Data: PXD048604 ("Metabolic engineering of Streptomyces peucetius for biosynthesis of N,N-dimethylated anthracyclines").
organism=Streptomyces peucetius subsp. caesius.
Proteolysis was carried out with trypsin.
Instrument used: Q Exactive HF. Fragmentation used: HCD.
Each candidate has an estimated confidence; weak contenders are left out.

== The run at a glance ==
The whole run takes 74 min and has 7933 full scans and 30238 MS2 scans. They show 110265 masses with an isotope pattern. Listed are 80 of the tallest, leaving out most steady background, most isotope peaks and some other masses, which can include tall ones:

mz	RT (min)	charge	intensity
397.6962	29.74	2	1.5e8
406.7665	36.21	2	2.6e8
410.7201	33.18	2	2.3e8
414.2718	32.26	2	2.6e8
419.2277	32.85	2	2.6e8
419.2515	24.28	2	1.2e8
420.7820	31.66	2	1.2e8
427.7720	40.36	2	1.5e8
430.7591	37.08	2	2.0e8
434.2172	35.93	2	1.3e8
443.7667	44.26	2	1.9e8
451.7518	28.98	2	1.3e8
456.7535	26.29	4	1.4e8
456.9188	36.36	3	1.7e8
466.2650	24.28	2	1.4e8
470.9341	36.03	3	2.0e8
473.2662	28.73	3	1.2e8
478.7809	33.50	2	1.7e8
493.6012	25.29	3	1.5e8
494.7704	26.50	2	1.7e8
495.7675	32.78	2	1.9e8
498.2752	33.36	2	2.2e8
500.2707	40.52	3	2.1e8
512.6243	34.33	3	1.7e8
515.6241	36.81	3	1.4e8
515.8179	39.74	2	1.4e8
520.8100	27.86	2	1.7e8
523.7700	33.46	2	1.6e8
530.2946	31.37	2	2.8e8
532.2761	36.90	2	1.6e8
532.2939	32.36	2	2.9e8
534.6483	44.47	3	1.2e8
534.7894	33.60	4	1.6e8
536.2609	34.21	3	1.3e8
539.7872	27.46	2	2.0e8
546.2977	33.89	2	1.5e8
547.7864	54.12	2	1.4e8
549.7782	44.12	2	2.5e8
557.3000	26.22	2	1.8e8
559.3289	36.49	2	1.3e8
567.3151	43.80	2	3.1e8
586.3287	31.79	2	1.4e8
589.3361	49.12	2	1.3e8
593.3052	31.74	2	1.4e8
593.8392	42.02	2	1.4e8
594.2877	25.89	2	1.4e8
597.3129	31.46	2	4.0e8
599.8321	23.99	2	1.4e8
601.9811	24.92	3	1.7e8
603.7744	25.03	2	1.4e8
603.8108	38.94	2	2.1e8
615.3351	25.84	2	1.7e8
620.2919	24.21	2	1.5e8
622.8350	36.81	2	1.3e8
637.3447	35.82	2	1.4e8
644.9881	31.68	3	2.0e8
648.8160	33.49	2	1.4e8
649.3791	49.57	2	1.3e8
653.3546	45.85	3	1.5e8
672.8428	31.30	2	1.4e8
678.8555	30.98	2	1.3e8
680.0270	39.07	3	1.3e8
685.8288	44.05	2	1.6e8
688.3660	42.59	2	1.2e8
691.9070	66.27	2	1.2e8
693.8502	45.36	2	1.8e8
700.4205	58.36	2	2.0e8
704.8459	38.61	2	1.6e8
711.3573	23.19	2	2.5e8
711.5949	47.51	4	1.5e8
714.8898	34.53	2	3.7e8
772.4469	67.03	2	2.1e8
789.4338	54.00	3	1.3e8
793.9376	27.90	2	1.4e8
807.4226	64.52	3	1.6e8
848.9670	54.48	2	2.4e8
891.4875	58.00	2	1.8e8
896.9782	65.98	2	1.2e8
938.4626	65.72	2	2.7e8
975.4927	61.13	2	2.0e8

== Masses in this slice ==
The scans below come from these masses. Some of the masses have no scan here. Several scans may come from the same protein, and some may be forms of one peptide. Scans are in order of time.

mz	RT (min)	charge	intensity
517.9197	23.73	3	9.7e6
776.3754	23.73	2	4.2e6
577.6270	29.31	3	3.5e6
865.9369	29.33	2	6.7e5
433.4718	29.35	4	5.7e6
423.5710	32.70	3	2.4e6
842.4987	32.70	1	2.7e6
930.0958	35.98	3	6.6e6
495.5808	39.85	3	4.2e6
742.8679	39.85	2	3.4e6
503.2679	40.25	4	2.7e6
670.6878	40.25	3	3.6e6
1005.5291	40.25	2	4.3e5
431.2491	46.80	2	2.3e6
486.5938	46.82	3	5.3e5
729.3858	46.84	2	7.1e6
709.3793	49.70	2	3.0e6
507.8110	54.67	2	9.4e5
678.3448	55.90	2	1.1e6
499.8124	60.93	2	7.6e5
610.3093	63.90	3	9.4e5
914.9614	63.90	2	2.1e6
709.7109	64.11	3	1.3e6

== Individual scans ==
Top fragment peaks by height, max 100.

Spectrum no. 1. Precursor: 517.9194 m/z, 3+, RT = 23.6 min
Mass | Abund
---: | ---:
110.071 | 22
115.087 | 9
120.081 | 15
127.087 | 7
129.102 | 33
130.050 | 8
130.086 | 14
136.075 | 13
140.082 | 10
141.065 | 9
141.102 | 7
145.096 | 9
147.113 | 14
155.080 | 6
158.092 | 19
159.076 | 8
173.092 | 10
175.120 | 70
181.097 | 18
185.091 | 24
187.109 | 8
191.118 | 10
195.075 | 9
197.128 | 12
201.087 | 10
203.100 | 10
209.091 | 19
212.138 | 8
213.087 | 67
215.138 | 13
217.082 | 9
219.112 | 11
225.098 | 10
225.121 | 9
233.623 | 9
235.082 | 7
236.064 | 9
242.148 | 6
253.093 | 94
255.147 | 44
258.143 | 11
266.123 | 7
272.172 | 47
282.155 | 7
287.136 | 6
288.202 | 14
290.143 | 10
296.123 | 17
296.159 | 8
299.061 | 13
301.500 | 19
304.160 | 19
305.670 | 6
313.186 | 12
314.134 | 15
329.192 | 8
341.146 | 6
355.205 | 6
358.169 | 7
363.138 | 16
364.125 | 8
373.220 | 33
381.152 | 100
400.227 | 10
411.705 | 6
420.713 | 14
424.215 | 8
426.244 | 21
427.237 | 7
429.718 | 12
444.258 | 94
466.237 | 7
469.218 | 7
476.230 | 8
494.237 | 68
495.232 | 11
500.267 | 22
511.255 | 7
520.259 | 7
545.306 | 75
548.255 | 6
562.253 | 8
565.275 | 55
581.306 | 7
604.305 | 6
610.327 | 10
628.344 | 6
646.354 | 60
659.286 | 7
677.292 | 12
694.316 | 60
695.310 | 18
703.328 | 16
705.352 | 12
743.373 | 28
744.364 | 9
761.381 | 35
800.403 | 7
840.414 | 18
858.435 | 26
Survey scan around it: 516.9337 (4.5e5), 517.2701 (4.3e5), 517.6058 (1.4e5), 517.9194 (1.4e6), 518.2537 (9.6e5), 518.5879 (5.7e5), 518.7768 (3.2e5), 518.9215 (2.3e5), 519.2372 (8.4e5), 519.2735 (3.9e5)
Interpretation: DHQLAEPDTTATPR (confidence 99%)
Peak identities: 110.071 imm H, 145.096 internal-TA-CO, 155.080 internal-TA-H2O, 158.092 y1-NH3, 173.092 internal-TA, 175.120 y1, 185.091 internal-PD-CO, 201.087 internal-AE, 213.087 internal-PD, 217.082 internal-DT, 225.098 a2, 235.082 b2-H2O, 253.093 b2, 255.147 y2-NH3, 266.123 internal-HQ, 272.172 y2, 296.123 internal-PDT-H2O, 313.186 internal-QLA, 314.134 internal-PDT, 355.205 y3-H2O, 363.138 b3-H2O, 364.125 b3-NH3, 373.220 y3, 381.152 b3, 420.713 y8-H2O^2, 426.244 y4-H2O, 429.718 y8^2, 444.258 y4, 476.230 b4-H2O, 494.237 b4, 545.306 y5, 565.275 b5, 628.344 y6-H2O, 646.354 y6, 677.292 b6-NH3, 694.316 b6, 743.373 y7-H2O, 761.381 y7, 858.435 y8

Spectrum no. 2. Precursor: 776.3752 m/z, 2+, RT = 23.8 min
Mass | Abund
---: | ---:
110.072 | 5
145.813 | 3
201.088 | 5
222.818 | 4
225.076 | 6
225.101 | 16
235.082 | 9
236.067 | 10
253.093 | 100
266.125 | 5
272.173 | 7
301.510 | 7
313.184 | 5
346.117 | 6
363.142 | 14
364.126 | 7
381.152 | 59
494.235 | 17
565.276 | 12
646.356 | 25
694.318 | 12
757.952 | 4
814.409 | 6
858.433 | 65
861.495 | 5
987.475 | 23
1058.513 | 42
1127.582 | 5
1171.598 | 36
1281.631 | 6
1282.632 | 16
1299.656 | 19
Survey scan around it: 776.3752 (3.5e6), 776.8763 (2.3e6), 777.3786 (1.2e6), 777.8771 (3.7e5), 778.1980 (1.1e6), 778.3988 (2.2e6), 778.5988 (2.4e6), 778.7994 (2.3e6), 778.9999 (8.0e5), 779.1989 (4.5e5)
The same neutral mass as scan 1, at another charge and at about the same time. Recurring here: that scan's b2, b3, b4, b5, b6, y2, y6 and y8.
Interpretation: DHQLAEPDTTATPR (confidence 99%)
Peak identities: 110.072 imm H, 201.088 internal-AE, 225.101 a2, 235.082 b2-H2O, 253.093 b2, 266.125 internal-HQ, 272.173 y2, 363.142 b3-H2O, 364.126 b3-NH3, 381.152 b3, 494.235 b4, 565.276 b5, 646.356 y6, 694.318 b6, 858.433 y8, 987.475 y9, 1058.513 y10, 1171.598 y11, 1282.632 y12-NH3, 1299.656 y12

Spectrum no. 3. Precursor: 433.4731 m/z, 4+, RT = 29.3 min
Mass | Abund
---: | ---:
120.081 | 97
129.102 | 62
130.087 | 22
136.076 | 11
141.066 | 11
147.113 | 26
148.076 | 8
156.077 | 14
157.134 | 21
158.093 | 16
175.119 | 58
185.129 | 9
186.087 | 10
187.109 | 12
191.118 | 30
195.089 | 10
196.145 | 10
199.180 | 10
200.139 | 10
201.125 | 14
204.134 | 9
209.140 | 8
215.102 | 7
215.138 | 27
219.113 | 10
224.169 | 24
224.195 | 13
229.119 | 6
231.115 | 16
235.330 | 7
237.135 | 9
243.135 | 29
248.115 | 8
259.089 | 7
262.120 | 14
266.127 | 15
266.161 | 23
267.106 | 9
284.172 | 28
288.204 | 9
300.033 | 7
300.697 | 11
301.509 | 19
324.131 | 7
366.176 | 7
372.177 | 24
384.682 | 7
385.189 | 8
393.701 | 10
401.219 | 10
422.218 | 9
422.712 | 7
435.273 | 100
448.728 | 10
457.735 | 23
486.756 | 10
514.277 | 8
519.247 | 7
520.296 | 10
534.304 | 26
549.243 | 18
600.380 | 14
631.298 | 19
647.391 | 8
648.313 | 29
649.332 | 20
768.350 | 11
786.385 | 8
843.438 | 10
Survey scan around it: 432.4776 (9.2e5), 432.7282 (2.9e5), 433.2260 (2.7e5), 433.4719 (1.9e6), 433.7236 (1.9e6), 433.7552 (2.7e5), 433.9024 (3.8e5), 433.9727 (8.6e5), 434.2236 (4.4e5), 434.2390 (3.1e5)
Interpretation: IEEFNALAGHEHVHK (confidence 99%)
Peak identities: 120.081 imm F, 129.102 y1-H2O, 130.087 y1-NH3, 147.113 y1, 215.138 a2, 243.135 b2, 266.127 internal-AGH, 266.161 y2-H2O, 284.172 y2, 324.131 internal-GHE, 366.176 internal-EHV, 372.177 b3, 385.189 y6-NH3^2, 393.701 y6^2, 422.218 y7^2, 448.728 y8-H2O^2, 457.735 y8^2, 514.277 y9^2, 519.247 b4, 520.296 y4

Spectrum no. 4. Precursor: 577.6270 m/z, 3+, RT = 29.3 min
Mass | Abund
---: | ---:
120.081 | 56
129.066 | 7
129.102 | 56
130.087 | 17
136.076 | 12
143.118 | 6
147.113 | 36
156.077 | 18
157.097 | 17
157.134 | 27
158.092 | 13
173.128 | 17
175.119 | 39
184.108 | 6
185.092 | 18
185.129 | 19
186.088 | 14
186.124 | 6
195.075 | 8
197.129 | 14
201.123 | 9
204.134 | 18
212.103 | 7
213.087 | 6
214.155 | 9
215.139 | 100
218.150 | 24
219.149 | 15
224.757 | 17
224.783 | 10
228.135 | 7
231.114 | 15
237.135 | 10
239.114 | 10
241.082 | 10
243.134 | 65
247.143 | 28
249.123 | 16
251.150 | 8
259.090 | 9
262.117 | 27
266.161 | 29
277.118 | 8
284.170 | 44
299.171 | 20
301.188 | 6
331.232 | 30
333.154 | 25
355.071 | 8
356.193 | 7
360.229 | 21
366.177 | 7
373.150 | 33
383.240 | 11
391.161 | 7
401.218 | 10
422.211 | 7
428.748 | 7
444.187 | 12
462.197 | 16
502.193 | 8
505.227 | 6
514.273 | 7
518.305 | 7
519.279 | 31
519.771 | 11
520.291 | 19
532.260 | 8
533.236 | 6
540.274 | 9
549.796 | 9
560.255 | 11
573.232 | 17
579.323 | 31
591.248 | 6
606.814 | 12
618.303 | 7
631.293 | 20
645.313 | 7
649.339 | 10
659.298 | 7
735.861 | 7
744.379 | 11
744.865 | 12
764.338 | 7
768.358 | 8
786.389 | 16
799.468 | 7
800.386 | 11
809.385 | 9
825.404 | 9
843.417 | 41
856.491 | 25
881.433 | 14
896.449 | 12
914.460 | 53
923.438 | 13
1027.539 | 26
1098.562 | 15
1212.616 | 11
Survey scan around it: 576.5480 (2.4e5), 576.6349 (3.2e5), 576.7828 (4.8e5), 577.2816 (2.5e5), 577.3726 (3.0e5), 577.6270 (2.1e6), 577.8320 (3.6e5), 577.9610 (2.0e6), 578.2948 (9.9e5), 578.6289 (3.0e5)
Same neutral mass as scan 3, at another charge and at about the same time. The peaks in common include scan 3's b2, y1, y2, y4, y7^2 and y9^2.
Interpretation: IEEFNALAGHEHVHK (confidence 99%)
Peak identities: 120.081 imm F, 129.102 y1-H2O, 130.087 y1-NH3, 147.113 y1, 215.139 a2, 243.134 b2, 266.161 y2-H2O, 284.170 y2, 299.171 internal-NAL, 333.154 internal-FNA, 366.177 internal-EHV, 373.150 internal-EFN-H2O, 383.240 y3, 391.161 internal-EFN, 422.211 y7^2, 462.197 internal-EFNA, 514.273 y9^2, 520.291 y4, 549.796 y10^2, 606.814 y11^2, 649.339 y5, 735.861 y13-H2O^2, 744.865 y13^2, 786.389 y6, 800.386 b7-NH3, 809.385 y14^2, 825.404 y7-H2O, 843.417 y7, 896.449 y8-H2O, 914.460 y8, 1027.539 y9, 1098.562 y10, 1212.616 y11

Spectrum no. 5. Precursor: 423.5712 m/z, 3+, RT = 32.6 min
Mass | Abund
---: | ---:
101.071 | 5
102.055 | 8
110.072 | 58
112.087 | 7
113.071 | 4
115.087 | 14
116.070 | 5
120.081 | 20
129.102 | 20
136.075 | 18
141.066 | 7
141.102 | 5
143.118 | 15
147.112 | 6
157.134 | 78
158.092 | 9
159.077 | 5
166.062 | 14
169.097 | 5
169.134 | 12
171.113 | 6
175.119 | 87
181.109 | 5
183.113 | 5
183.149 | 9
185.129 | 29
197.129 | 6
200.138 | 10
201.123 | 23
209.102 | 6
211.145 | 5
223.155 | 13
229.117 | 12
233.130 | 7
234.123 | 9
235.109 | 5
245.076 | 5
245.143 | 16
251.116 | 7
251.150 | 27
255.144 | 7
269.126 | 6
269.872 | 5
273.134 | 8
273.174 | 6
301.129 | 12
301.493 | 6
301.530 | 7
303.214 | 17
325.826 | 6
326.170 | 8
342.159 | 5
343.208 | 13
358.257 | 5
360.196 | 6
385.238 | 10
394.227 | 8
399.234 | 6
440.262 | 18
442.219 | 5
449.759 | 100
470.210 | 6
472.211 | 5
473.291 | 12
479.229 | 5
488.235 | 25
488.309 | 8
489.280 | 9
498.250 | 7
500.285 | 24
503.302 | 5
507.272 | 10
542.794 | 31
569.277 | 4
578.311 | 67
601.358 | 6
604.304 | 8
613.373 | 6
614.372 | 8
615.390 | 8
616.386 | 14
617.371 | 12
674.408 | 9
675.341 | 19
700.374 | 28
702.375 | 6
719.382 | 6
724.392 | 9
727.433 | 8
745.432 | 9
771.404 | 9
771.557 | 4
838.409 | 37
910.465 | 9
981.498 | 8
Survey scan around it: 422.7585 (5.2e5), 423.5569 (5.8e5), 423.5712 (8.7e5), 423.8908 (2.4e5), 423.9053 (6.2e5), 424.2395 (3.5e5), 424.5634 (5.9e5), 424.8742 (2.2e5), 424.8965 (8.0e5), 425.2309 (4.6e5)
Interpretation: LAADERIPLDR (confidence 99%)
Peak identities: 102.055 imm E, 112.087 imm R-NH3, 157.134 a2, 158.092 y1-NH3, 175.119 y1, 185.129 b2, 326.170 internal-PLD, 385.238 y6^2, 399.234 internal-ERI, 449.759 y7^2, 500.285 y4, 507.272 y8^2, 542.794 y9^2, 578.311 y10^2, 613.373 y5

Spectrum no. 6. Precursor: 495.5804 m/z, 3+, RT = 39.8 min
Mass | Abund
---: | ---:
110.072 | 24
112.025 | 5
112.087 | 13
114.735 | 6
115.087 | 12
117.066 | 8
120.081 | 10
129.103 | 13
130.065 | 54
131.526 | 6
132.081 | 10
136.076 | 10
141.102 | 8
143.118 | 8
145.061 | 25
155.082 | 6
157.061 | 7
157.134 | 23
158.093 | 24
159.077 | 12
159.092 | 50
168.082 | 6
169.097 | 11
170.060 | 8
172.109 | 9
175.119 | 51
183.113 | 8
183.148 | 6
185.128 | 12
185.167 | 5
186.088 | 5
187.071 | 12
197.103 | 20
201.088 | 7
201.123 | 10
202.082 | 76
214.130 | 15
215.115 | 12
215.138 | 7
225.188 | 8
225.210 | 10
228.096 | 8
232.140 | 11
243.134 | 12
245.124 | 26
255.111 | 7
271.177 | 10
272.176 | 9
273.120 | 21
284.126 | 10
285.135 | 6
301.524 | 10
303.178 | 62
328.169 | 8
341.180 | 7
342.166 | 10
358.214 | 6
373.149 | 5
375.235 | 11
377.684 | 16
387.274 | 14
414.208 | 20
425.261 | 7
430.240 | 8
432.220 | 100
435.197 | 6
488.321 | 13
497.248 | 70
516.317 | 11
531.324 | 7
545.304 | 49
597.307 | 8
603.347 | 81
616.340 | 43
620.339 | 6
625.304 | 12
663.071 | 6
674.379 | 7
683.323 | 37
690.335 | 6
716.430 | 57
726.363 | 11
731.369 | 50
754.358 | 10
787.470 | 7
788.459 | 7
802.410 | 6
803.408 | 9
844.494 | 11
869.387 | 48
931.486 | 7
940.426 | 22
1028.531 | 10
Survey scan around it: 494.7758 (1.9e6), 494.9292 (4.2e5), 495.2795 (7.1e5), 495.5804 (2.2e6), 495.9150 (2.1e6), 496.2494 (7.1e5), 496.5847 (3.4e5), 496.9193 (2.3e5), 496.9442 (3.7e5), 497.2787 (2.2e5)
Interpretation: GRPADWADAIEAGR (confidence 99%)
Peak identities: 112.087 imm R-NH3, 141.102 internal-PA-CO, 157.134 internal-AI-CO, 158.093 y1-NH3, 159.077 internal-AD-CO, 159.092 imm W, 169.097 internal-PA, 175.119 y1, 185.128 internal-AI, 187.071 internal-AD, 197.103 b2-NH3, 201.088 internal-EA, 214.130 b2, 215.115 y2-NH3, 215.138 internal-IE-CO, 232.140 y2, 243.134 internal-IE, 284.126 internal-PAD, 303.178 y3, 342.166 b6^2, 373.149 internal-ADW, 377.684 b7^2, 414.208 y4-H2O, 432.220 y4, 435.197 b8^2, 497.248 b5, 545.304 y5, 616.340 y6, 683.323 b6, 726.363 a7, 731.369 y7, 754.358 b7, 802.410 y8, 869.387 b8, 940.426 b9

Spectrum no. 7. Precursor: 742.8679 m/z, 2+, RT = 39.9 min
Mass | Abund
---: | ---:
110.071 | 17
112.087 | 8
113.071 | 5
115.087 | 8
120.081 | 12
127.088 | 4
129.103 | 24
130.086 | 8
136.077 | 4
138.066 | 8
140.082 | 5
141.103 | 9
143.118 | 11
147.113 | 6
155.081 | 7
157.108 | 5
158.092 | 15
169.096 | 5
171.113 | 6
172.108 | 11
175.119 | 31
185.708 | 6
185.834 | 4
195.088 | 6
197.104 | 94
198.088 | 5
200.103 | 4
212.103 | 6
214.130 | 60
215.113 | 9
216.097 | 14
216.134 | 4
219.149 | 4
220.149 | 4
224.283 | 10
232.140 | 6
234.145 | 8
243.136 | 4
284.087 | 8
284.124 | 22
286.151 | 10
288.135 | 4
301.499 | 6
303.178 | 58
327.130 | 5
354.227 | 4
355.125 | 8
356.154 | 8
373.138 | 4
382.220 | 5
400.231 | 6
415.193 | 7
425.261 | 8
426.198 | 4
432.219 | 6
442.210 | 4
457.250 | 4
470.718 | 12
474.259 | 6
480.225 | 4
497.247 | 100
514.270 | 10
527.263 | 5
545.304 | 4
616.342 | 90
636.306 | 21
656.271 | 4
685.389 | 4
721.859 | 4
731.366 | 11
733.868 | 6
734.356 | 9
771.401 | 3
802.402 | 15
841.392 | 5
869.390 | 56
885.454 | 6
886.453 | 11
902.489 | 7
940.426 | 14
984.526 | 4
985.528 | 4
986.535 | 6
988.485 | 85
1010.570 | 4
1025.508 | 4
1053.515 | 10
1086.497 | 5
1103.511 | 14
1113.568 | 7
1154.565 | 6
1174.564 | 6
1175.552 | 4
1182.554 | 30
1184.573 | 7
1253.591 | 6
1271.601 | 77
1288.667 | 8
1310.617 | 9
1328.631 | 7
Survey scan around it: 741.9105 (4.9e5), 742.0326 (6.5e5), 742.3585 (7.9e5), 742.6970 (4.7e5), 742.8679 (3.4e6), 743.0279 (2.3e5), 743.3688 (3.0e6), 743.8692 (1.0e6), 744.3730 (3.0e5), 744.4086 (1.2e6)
Same neutral mass as scan 6, at another charge and at about the same time. The peaks in common include scan 6's y1, y2, y3, y4, y5, y6, y7 and y8.
Interpretation: GRPADWADAIEAGR (confidence 99%)
Peak identities: 112.087 imm R-NH3, 141.103 internal-PA-CO, 157.108 y1-H2O, 158.092 y1-NH3, 169.096 internal-PA, 175.119 y1, 197.104 b2-NH3, 214.130 b2, 215.113 y2-NH3, 232.140 y2, 243.136 internal-IE, 284.124 internal-PAD, 286.151 y3-NH3, 303.178 y3, 354.227 a4, 382.220 b4, 415.193 y4-NH3, 426.198 b8-H2O^2, 432.219 y4, 470.718 b9^2, 480.225 b5-NH3, 497.247 b5, 527.263 b10^2, 545.304 y5, 616.342 y6, 636.306 y12^2, 656.271 internal-PADWAD, 731.366 y7, 733.868 precursor-H2O^2, 734.356 precursor-NH3^2, 802.402 y8, 841.392 a8, 869.390 b8, 940.426 b9, 988.485 y9, 1053.515 b10, 1103.511 y10, 1154.565 a11, 1182.554 b11, 1253.591 b12, 1271.601 y12, 1310.617 b13

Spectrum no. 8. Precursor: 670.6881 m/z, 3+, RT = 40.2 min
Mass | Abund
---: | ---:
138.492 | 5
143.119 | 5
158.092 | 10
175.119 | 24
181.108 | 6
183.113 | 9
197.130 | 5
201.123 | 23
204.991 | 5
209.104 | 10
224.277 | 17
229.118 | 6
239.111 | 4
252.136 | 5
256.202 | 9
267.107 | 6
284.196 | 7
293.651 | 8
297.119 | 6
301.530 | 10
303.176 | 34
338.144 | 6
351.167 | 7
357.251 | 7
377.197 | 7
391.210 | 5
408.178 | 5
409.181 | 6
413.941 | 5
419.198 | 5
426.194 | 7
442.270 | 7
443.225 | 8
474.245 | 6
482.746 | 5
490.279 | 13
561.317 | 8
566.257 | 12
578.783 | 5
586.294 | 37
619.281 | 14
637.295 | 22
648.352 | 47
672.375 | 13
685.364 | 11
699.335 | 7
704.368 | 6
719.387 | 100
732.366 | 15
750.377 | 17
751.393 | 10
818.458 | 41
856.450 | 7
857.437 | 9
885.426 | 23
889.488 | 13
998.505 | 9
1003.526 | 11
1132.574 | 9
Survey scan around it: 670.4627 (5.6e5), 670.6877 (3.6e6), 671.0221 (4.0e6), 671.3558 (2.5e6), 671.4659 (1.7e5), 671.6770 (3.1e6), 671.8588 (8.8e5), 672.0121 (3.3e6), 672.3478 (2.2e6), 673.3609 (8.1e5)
Interpretation: EVAHEAIKENAVASALAMR (confidence 99%)
Peak identities: 158.092 y1-NH3, 175.119 y1, 181.108 internal-AH-CO, 201.123 a2, 209.104 internal-AH, 229.118 b2, 267.107 internal-HE, 338.144 internal-AHE, 377.197 y3, 409.181 internal-AHEA, 419.198 b4-H2O, 443.225 internal-KENA, 490.279 y4, 561.317 y5, 566.257 b5, 619.281 b6-H2O, 637.295 b6, 648.352 y6, 719.387 y7, 732.366 b7-H2O, 750.377 b7, 818.458 y8, 889.488 y9, 1003.526 y10, 1132.574 y11
Looks chimeric with: LDRAENWITTQVPADQR [z=3] - 303.176 y2, 586.294 y5, 685.364 y6, 885.426 b7, 998.505 b8

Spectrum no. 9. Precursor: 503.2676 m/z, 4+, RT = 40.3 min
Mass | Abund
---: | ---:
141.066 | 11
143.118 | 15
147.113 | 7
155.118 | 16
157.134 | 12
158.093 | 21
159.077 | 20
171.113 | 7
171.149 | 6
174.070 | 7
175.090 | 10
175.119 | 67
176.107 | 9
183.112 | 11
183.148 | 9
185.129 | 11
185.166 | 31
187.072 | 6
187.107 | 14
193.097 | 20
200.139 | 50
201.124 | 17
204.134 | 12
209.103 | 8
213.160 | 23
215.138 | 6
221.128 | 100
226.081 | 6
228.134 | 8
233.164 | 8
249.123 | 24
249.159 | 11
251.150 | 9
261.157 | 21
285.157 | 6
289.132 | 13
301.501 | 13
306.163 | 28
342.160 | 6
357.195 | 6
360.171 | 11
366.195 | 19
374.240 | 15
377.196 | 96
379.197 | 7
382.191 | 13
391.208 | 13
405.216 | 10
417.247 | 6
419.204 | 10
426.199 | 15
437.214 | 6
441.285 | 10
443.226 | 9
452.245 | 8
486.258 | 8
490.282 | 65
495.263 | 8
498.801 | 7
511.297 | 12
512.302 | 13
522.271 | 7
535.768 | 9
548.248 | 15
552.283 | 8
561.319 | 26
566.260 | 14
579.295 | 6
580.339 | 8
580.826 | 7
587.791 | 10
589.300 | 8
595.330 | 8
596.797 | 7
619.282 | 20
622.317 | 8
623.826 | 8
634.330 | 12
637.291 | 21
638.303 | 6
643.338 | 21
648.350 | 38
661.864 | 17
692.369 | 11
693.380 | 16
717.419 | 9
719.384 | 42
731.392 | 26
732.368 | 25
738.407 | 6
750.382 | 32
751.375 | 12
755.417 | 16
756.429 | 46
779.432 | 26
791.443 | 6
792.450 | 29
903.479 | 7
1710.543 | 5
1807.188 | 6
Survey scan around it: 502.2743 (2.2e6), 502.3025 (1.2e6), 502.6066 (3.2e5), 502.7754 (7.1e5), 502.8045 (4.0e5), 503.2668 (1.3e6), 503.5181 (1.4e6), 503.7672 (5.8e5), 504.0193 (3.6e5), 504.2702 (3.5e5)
The same neutral mass as scan 8, at another charge and at about the same time. Recurring here: that scan's b6, b7, y1, y3, y4, y5, y6 and y7.
Interpretation: EVAHEAIKENAVASALAMR (confidence 99%)
Peak identities: 158.093 y1-NH3, 175.119 y1, 201.124 a2, 285.157 internal-NAV, 289.132 y2-NH3, 306.163 y2, 360.171 y3-NH3, 377.196 y3, 419.204 b4-H2O, 437.214 b4, 443.226 internal-KENA, 490.282 y4, 495.263 b9-H2O^2, 548.248 b5-H2O, 552.283 b10-H2O^2, 561.319 y5, 566.260 b5, 587.791 b11-H2O^2, 596.797 b11^2, 619.282 b6-H2O, 622.317 y12-NH3^2, 637.291 b6, 648.350 y6, 719.384 y7, 732.368 b7-H2O, 750.382 b7

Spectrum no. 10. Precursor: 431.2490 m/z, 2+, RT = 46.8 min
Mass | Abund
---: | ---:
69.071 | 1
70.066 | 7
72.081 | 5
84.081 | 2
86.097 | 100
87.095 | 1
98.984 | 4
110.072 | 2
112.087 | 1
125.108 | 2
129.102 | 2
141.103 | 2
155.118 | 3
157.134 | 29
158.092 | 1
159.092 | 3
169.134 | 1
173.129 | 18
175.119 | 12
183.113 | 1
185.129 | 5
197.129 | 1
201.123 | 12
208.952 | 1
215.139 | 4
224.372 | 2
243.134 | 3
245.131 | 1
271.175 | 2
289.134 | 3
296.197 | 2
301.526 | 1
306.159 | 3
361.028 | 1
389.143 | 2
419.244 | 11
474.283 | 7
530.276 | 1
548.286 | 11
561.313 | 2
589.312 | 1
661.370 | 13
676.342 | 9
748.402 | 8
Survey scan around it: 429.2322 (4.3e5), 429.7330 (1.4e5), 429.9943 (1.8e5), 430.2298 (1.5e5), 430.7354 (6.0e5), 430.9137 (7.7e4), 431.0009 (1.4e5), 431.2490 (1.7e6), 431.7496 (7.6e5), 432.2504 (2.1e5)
Interpretation: LSLELMR (confidence 99%)
Peak identities: 86.097 imm L/I, 112.087 imm R-NH3, 158.092 y1-NH3, 173.129 a2, 175.119 y1, 183.113 b2-H2O, 201.123 b2, 215.139 internal-LE-CO, 243.134 internal-LE, 245.131 internal-LM, 289.134 y2-NH3, 296.197 b3-H2O, 306.159 y2, 419.244 y3, 530.276 y4-H2O, 548.286 y4, 661.370 y5, 748.402 y6

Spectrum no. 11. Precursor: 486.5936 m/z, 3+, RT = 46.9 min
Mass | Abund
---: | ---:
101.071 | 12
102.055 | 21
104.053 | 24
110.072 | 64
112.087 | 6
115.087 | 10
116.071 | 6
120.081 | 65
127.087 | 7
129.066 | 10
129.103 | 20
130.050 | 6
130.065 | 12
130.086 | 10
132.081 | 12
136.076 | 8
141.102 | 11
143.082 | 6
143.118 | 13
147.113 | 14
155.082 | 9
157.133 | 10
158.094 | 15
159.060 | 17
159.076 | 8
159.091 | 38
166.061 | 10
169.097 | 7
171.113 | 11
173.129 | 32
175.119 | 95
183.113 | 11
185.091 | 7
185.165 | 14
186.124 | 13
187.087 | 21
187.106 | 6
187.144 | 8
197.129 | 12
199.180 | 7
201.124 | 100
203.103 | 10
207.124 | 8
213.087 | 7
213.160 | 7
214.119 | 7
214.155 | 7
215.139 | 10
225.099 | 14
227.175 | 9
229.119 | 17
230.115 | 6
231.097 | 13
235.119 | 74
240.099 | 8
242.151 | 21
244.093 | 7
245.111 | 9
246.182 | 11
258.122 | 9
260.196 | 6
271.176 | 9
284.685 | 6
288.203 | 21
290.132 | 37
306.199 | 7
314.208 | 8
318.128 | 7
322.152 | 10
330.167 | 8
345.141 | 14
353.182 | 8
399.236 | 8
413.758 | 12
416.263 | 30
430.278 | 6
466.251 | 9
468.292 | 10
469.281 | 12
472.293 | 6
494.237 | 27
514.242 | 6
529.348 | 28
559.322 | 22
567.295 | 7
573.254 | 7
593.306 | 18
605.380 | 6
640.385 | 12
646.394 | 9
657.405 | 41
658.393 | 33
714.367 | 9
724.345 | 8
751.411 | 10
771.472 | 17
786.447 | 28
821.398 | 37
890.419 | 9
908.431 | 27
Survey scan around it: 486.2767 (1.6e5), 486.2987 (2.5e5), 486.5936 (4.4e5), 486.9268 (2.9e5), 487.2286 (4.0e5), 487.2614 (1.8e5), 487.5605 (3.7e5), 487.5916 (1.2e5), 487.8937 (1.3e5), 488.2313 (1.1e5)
Interpretation: DLTENVEQLQIR (confidence 99%)
Peak identities: 101.071 imm Q, 102.055 imm E, 112.087 imm R-NH3, 158.094 y1-NH3, 175.119 y1, 201.124 a2, 229.119 b2, 271.176 y2-NH3, 288.203 y2, 330.167 b3, 345.141 internal-TEN, 399.236 y3-NH3, 416.263 y3, 529.348 y4, 573.254 b5, 640.385 y5-NH3, 657.405 y5, 786.447 y6
Looks chimeric with: MWPHSPMVGFDR [z=3] - 318.128 b2, 494.237 y4, 593.306 y5, 724.345 y6, 821.398 y7, 908.431 y8

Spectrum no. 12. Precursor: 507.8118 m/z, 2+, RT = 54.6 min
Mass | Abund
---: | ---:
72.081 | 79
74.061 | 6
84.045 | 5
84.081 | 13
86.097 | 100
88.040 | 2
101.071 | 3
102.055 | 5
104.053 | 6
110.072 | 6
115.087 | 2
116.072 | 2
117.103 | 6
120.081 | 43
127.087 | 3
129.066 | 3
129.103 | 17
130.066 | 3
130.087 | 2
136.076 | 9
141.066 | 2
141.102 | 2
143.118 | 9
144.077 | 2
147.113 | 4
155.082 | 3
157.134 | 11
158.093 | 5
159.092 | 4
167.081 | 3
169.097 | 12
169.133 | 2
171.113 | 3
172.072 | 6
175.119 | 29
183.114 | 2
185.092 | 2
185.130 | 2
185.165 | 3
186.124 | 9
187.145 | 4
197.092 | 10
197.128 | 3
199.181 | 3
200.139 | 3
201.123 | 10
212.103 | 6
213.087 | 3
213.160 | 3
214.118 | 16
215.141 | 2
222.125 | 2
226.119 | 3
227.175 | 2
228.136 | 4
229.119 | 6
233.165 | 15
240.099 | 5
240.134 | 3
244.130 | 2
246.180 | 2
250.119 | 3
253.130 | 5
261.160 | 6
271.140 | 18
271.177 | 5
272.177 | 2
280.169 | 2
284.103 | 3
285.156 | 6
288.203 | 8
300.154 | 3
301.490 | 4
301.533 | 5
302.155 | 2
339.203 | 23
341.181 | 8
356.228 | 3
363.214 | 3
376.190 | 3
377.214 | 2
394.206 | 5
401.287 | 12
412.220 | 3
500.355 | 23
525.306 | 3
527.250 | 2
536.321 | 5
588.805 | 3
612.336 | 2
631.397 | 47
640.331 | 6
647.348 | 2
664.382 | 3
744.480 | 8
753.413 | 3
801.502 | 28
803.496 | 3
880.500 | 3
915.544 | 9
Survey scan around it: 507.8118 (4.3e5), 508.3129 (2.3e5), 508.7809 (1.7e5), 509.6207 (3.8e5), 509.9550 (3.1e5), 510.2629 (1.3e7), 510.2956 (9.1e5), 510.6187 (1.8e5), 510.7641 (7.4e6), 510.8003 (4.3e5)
Interpretation: VNGLMVILR (confidence 99%)
Peak identities: 72.081 imm V, 86.097 imm L/I, 104.053 imm M, 143.118 internal-GL-CO, 144.077 internal-NG-CO, 158.093 y1-NH3, 171.113 internal-GL, 172.072 internal-NG, 175.119 y1, 185.165 internal-VI-CO, 186.124 a2, 197.092 b2-NH3, 199.181 internal-IL-CO, 213.160 internal-VI, 214.118 b2, 227.175 internal-IL, 253.130 b3-H2O, 271.140 b3, 271.177 y2-NH3, 285.156 internal-NGL, 288.203 y2, 302.155 internal-GLM, 401.287 y3, 500.355 y4, 631.397 y5, 744.480 y6, 801.502 y7, 915.544 y8

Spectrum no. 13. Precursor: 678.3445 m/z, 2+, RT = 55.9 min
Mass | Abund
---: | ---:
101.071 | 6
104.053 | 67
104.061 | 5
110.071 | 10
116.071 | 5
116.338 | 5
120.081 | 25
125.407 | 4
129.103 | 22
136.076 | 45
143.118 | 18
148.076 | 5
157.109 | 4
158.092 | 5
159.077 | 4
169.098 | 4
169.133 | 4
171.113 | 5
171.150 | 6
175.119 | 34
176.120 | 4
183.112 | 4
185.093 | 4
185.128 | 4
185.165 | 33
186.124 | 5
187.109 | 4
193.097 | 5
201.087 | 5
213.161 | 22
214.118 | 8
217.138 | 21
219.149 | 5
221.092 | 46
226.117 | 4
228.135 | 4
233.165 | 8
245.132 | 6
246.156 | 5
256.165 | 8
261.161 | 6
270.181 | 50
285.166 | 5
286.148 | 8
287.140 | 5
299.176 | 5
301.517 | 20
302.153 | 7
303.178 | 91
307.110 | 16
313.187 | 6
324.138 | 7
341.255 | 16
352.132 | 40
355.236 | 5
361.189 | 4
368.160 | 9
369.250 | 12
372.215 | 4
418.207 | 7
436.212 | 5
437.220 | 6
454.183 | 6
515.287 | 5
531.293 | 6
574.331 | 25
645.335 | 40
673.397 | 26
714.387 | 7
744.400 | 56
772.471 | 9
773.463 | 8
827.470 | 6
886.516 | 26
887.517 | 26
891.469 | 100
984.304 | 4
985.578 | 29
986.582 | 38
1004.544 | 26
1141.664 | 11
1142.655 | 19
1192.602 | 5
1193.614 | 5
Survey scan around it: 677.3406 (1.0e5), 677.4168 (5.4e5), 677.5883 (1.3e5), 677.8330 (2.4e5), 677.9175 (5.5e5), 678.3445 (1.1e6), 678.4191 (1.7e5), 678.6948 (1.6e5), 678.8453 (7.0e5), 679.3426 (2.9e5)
Interpretation: YGMIFVNLDQR (confidence 99%)
Peak identities: 101.071 imm Q, 104.053 imm M, 120.081 imm F, 136.076 imm Y, 157.109 y1-H2O, 158.092 y1-NH3, 175.119 y1, 186.124 internal-VN-CO, 193.097 a2, 214.118 internal-VN, 217.138 internal-MI-CO, 221.092 b2, 228.135 internal-NL, 233.165 internal-IF-CO, 245.132 internal-MI, 261.161 internal-IF, 285.166 y2-H2O, 286.148 y2-NH3, 302.153 internal-GMI, 303.178 y2, 324.138 a3, 352.132 b3, 361.189 internal-FVN, 418.207 y3, 531.293 y4, 645.335 y5, 744.400 y6, 891.469 y7, 1004.544 y8
Looks chimeric with: VLGVVNVVGSAIAR [z=2] - 213.161 b2, 246.156 y2, 270.181 b3, 369.250 b4, 574.331 y6, 673.397 y7, 772.471 y8, 886.516 y9, 985.578 y10, 1141.664 y12

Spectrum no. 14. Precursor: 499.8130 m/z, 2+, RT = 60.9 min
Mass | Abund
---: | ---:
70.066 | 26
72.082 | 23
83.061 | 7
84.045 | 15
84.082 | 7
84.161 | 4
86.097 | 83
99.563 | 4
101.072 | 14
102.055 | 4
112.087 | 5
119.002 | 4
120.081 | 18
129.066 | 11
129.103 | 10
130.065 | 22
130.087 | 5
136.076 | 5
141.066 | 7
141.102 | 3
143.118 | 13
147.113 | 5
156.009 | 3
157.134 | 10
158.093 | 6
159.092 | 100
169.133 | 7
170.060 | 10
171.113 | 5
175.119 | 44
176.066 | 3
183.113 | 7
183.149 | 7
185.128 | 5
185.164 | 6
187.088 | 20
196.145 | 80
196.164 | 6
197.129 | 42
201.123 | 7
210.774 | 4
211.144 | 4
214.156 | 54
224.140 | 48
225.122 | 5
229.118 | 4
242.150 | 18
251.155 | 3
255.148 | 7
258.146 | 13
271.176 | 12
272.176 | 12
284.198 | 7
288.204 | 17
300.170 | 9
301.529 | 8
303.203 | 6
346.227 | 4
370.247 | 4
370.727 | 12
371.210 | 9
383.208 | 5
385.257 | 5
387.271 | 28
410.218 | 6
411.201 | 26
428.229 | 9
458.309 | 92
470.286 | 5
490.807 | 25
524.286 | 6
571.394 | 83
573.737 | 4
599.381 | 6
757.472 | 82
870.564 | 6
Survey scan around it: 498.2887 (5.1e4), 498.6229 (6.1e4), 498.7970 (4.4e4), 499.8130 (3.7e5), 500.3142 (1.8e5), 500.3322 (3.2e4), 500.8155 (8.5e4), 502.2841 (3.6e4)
Interpretation: QLWLAVLR (confidence 99%)
Peak identities: 72.082 imm V, 84.045 imm Q-NH3, 86.097 imm L/I, 101.072 a1, 112.087 imm R-NH3, 143.118 internal-AV-CO, 157.134 internal-LA-CO, 158.093 y1-NH3, 159.092 imm W, 171.113 internal-AV, 175.119 y1, 185.128 internal-LA, 214.156 a2, 224.140 b2-H2O, 225.122 b2-NH3, 242.150 b2, 271.176 y2-NH3, 272.176 internal-LW-CO, 284.198 internal-LAV, 288.204 y2, 300.170 internal-LW, 370.247 y3-NH3, 370.727 y6-NH3^2, 371.210 internal-WLA, 387.271 y3, 410.218 b3-H2O, 411.201 b3-NH3, 428.229 b3, 458.309 y4, 490.807 precursor-H2O^2, 524.286 b4-NH3, 571.394 y5, 757.472 y6, 870.564 y7

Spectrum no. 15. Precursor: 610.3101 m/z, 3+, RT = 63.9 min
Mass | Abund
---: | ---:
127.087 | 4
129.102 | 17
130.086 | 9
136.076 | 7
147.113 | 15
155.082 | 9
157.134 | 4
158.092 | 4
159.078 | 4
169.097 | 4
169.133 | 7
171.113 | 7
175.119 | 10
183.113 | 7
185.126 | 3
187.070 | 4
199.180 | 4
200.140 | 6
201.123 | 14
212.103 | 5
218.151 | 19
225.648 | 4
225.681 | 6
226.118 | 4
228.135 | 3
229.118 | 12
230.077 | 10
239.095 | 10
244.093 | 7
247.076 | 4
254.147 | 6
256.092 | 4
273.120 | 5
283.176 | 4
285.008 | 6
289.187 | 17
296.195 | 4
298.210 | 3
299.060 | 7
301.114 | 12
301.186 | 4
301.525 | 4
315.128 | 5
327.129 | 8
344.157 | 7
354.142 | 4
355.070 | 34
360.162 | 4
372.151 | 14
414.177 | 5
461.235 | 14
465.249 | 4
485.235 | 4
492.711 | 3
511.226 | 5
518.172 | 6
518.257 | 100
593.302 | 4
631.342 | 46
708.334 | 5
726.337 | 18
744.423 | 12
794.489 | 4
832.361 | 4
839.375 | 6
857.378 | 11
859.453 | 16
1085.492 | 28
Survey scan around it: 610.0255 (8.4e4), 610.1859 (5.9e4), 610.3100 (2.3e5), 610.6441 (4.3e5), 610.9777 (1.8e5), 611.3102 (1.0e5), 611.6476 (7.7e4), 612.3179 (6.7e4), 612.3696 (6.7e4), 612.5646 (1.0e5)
Interpretation: GPVGTAQDMLDLLGGDAAK (confidence 99%)
Peak identities: 127.087 a2, 129.102 y1-H2O, 130.086 y1-NH3, 147.113 y1, 155.082 b2, 159.078 internal-GT, 171.113 internal-LG, 187.070 internal-DA, 200.140 y2-H2O, 201.123 y2-NH3, 218.151 y2, 228.135 internal-LGG, 229.118 internal-LD, 230.077 internal-GGD, 244.093 internal-QD, 247.076 internal-DM, 254.147 b3, 289.187 y3, 301.114 internal-GGDA, 315.128 internal-AQD, 461.235 y5, 465.249 b6-H2O, 518.257 y6, 593.302 b7-H2O, 631.342 y7, 708.334 b8-H2O, 726.337 b8, 744.423 y8, 839.375 b9-H2O, 857.378 b9, 859.453 y9, 1085.492 b11

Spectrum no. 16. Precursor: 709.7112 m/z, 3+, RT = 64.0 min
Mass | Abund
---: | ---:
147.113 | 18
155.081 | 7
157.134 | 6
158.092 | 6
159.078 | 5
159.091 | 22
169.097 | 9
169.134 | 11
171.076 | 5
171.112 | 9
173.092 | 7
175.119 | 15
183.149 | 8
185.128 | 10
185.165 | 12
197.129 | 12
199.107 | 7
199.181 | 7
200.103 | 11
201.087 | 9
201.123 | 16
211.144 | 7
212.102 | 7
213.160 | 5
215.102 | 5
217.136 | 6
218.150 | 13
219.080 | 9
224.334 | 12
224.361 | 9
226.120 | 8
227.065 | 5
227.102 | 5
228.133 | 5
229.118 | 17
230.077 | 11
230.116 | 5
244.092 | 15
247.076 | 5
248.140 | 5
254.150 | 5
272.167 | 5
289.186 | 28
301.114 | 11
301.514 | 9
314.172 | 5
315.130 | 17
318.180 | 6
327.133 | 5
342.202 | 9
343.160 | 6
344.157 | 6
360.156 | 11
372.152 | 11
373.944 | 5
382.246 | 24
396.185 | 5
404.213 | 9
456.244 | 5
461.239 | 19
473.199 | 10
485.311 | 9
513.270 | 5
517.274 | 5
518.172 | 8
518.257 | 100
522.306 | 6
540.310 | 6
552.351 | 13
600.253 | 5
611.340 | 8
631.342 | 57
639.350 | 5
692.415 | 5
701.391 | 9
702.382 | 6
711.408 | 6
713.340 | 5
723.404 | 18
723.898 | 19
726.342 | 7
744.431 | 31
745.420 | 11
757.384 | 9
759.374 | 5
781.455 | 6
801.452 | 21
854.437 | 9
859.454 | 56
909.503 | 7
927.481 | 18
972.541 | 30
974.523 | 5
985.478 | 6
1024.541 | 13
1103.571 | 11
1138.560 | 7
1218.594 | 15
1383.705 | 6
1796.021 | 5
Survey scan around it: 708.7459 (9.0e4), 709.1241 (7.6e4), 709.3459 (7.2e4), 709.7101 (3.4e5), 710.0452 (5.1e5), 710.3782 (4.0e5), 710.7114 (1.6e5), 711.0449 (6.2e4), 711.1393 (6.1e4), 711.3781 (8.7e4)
Compared with scan 15, the neutral mass is about 298.20 Da heavier. Shared peaks include that scan's y1, y2, y3, y5, y6, y7, y8 and y9. Shifted by that mass: scan 15's b3 to 552.351 (b6 here), b8 to 1024.541 (b11 here), b11 to 1383.705 (b14 here).
Interpretation: GIKGPVGTAQDMLDLLGGDAAK (confidence 99%)
Peak identities: 147.113 y1, 155.081 internal-GP, 159.078 internal-GT, 169.134 internal-PV-CO, 171.112 b2, 173.092 internal-TA, 197.129 internal-PV, 200.103 internal-AQ, 201.123 y2-NH3, 212.102 internal-GTA-H2O, 218.150 y2, 219.080 internal-DM-CO, 228.133 internal-LGG, 229.118 internal-LD, 230.077 internal-GGD, 230.116 internal-GTA, 244.092 internal-QD, 247.076 internal-DM, 254.150 internal-GPV, 289.186 y3, 301.114 internal-GGDA, 315.130 internal-AQD, 342.202 internal-LDL, 343.160 internal-LGGD, 360.156 internal-DML, 382.246 internal-KGPV, 404.213 y4, 461.239 y5, 518.257 y6, 552.351 b6, 631.342 y7, 692.415 b8-H2O, 744.431 y8, 781.455 b9, 859.454 y9, 909.503 b10, 972.541 y10, 1024.541 b11, 1103.571 y11, 1138.560 b12-NH3, 1218.594 y12, 1383.705 b14

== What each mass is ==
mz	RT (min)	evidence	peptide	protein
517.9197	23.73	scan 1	DHQLAEPDTTATPR	(2Fe-2S)-binding protein (A0ABY6IBW4)
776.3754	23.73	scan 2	DHQLAEPDTTATPR	(2Fe-2S)-binding protein (A0ABY6IBW4)
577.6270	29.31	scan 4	IEEFNALAGHEHVHK	purB
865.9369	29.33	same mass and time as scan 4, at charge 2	IEEFNALAGHEHVHK	purB
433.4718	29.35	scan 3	IEEFNALAGHEHVHK	purB
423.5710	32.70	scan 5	LAADERIPLDR	purB
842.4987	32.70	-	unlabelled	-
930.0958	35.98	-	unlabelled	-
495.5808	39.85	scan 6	GRPADWADAIEAGR	-
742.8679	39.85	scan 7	GRPADWADAIEAGR	-
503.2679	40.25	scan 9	EVAHEAIKENAVASALAMR	purB
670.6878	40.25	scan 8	EVAHEAIKENAVASALAMR	purB
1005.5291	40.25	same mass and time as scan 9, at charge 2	EVAHEAIKENAVASALAMR	purB
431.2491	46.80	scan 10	LSLELMR	purB
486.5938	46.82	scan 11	DLTENVEQLQIR	purB
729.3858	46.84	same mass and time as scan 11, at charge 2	DLTENVEQLQIR	purB
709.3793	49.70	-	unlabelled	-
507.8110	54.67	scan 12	VNGLMVILR	purB
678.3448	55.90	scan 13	YGMIFVNLDQR	(2Fe-2S)-binding protein (A0ABY6IBW4)
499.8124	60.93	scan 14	QLWLAVLR	purB
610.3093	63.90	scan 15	GPVGTAQDMLDLLGGDAAK	purB
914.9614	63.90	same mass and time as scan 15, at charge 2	GPVGTAQDMLDLLGGDAAK	purB
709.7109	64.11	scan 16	GIKGPVGTAQDMLDLLGGDAAK	purB

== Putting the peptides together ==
- Scans 1, 2 and 13: 2 peptides of (2Fe-2S)-binding protein (OGH68_19565, A0ABY6IBW4). These scans cover residues 79-103 of its 105 residues.
- Scans 3, 4, 5, 8, 9, 10, 11, 12, 14, 15 and 16: 9 peptides of Adenylosuccinate lyase (purB, A0ABY6I271). These scans cover residues 38-45, 89-103, 109-127, 192-213, 299-307, 392-410 and 423-433 of its 480 residues.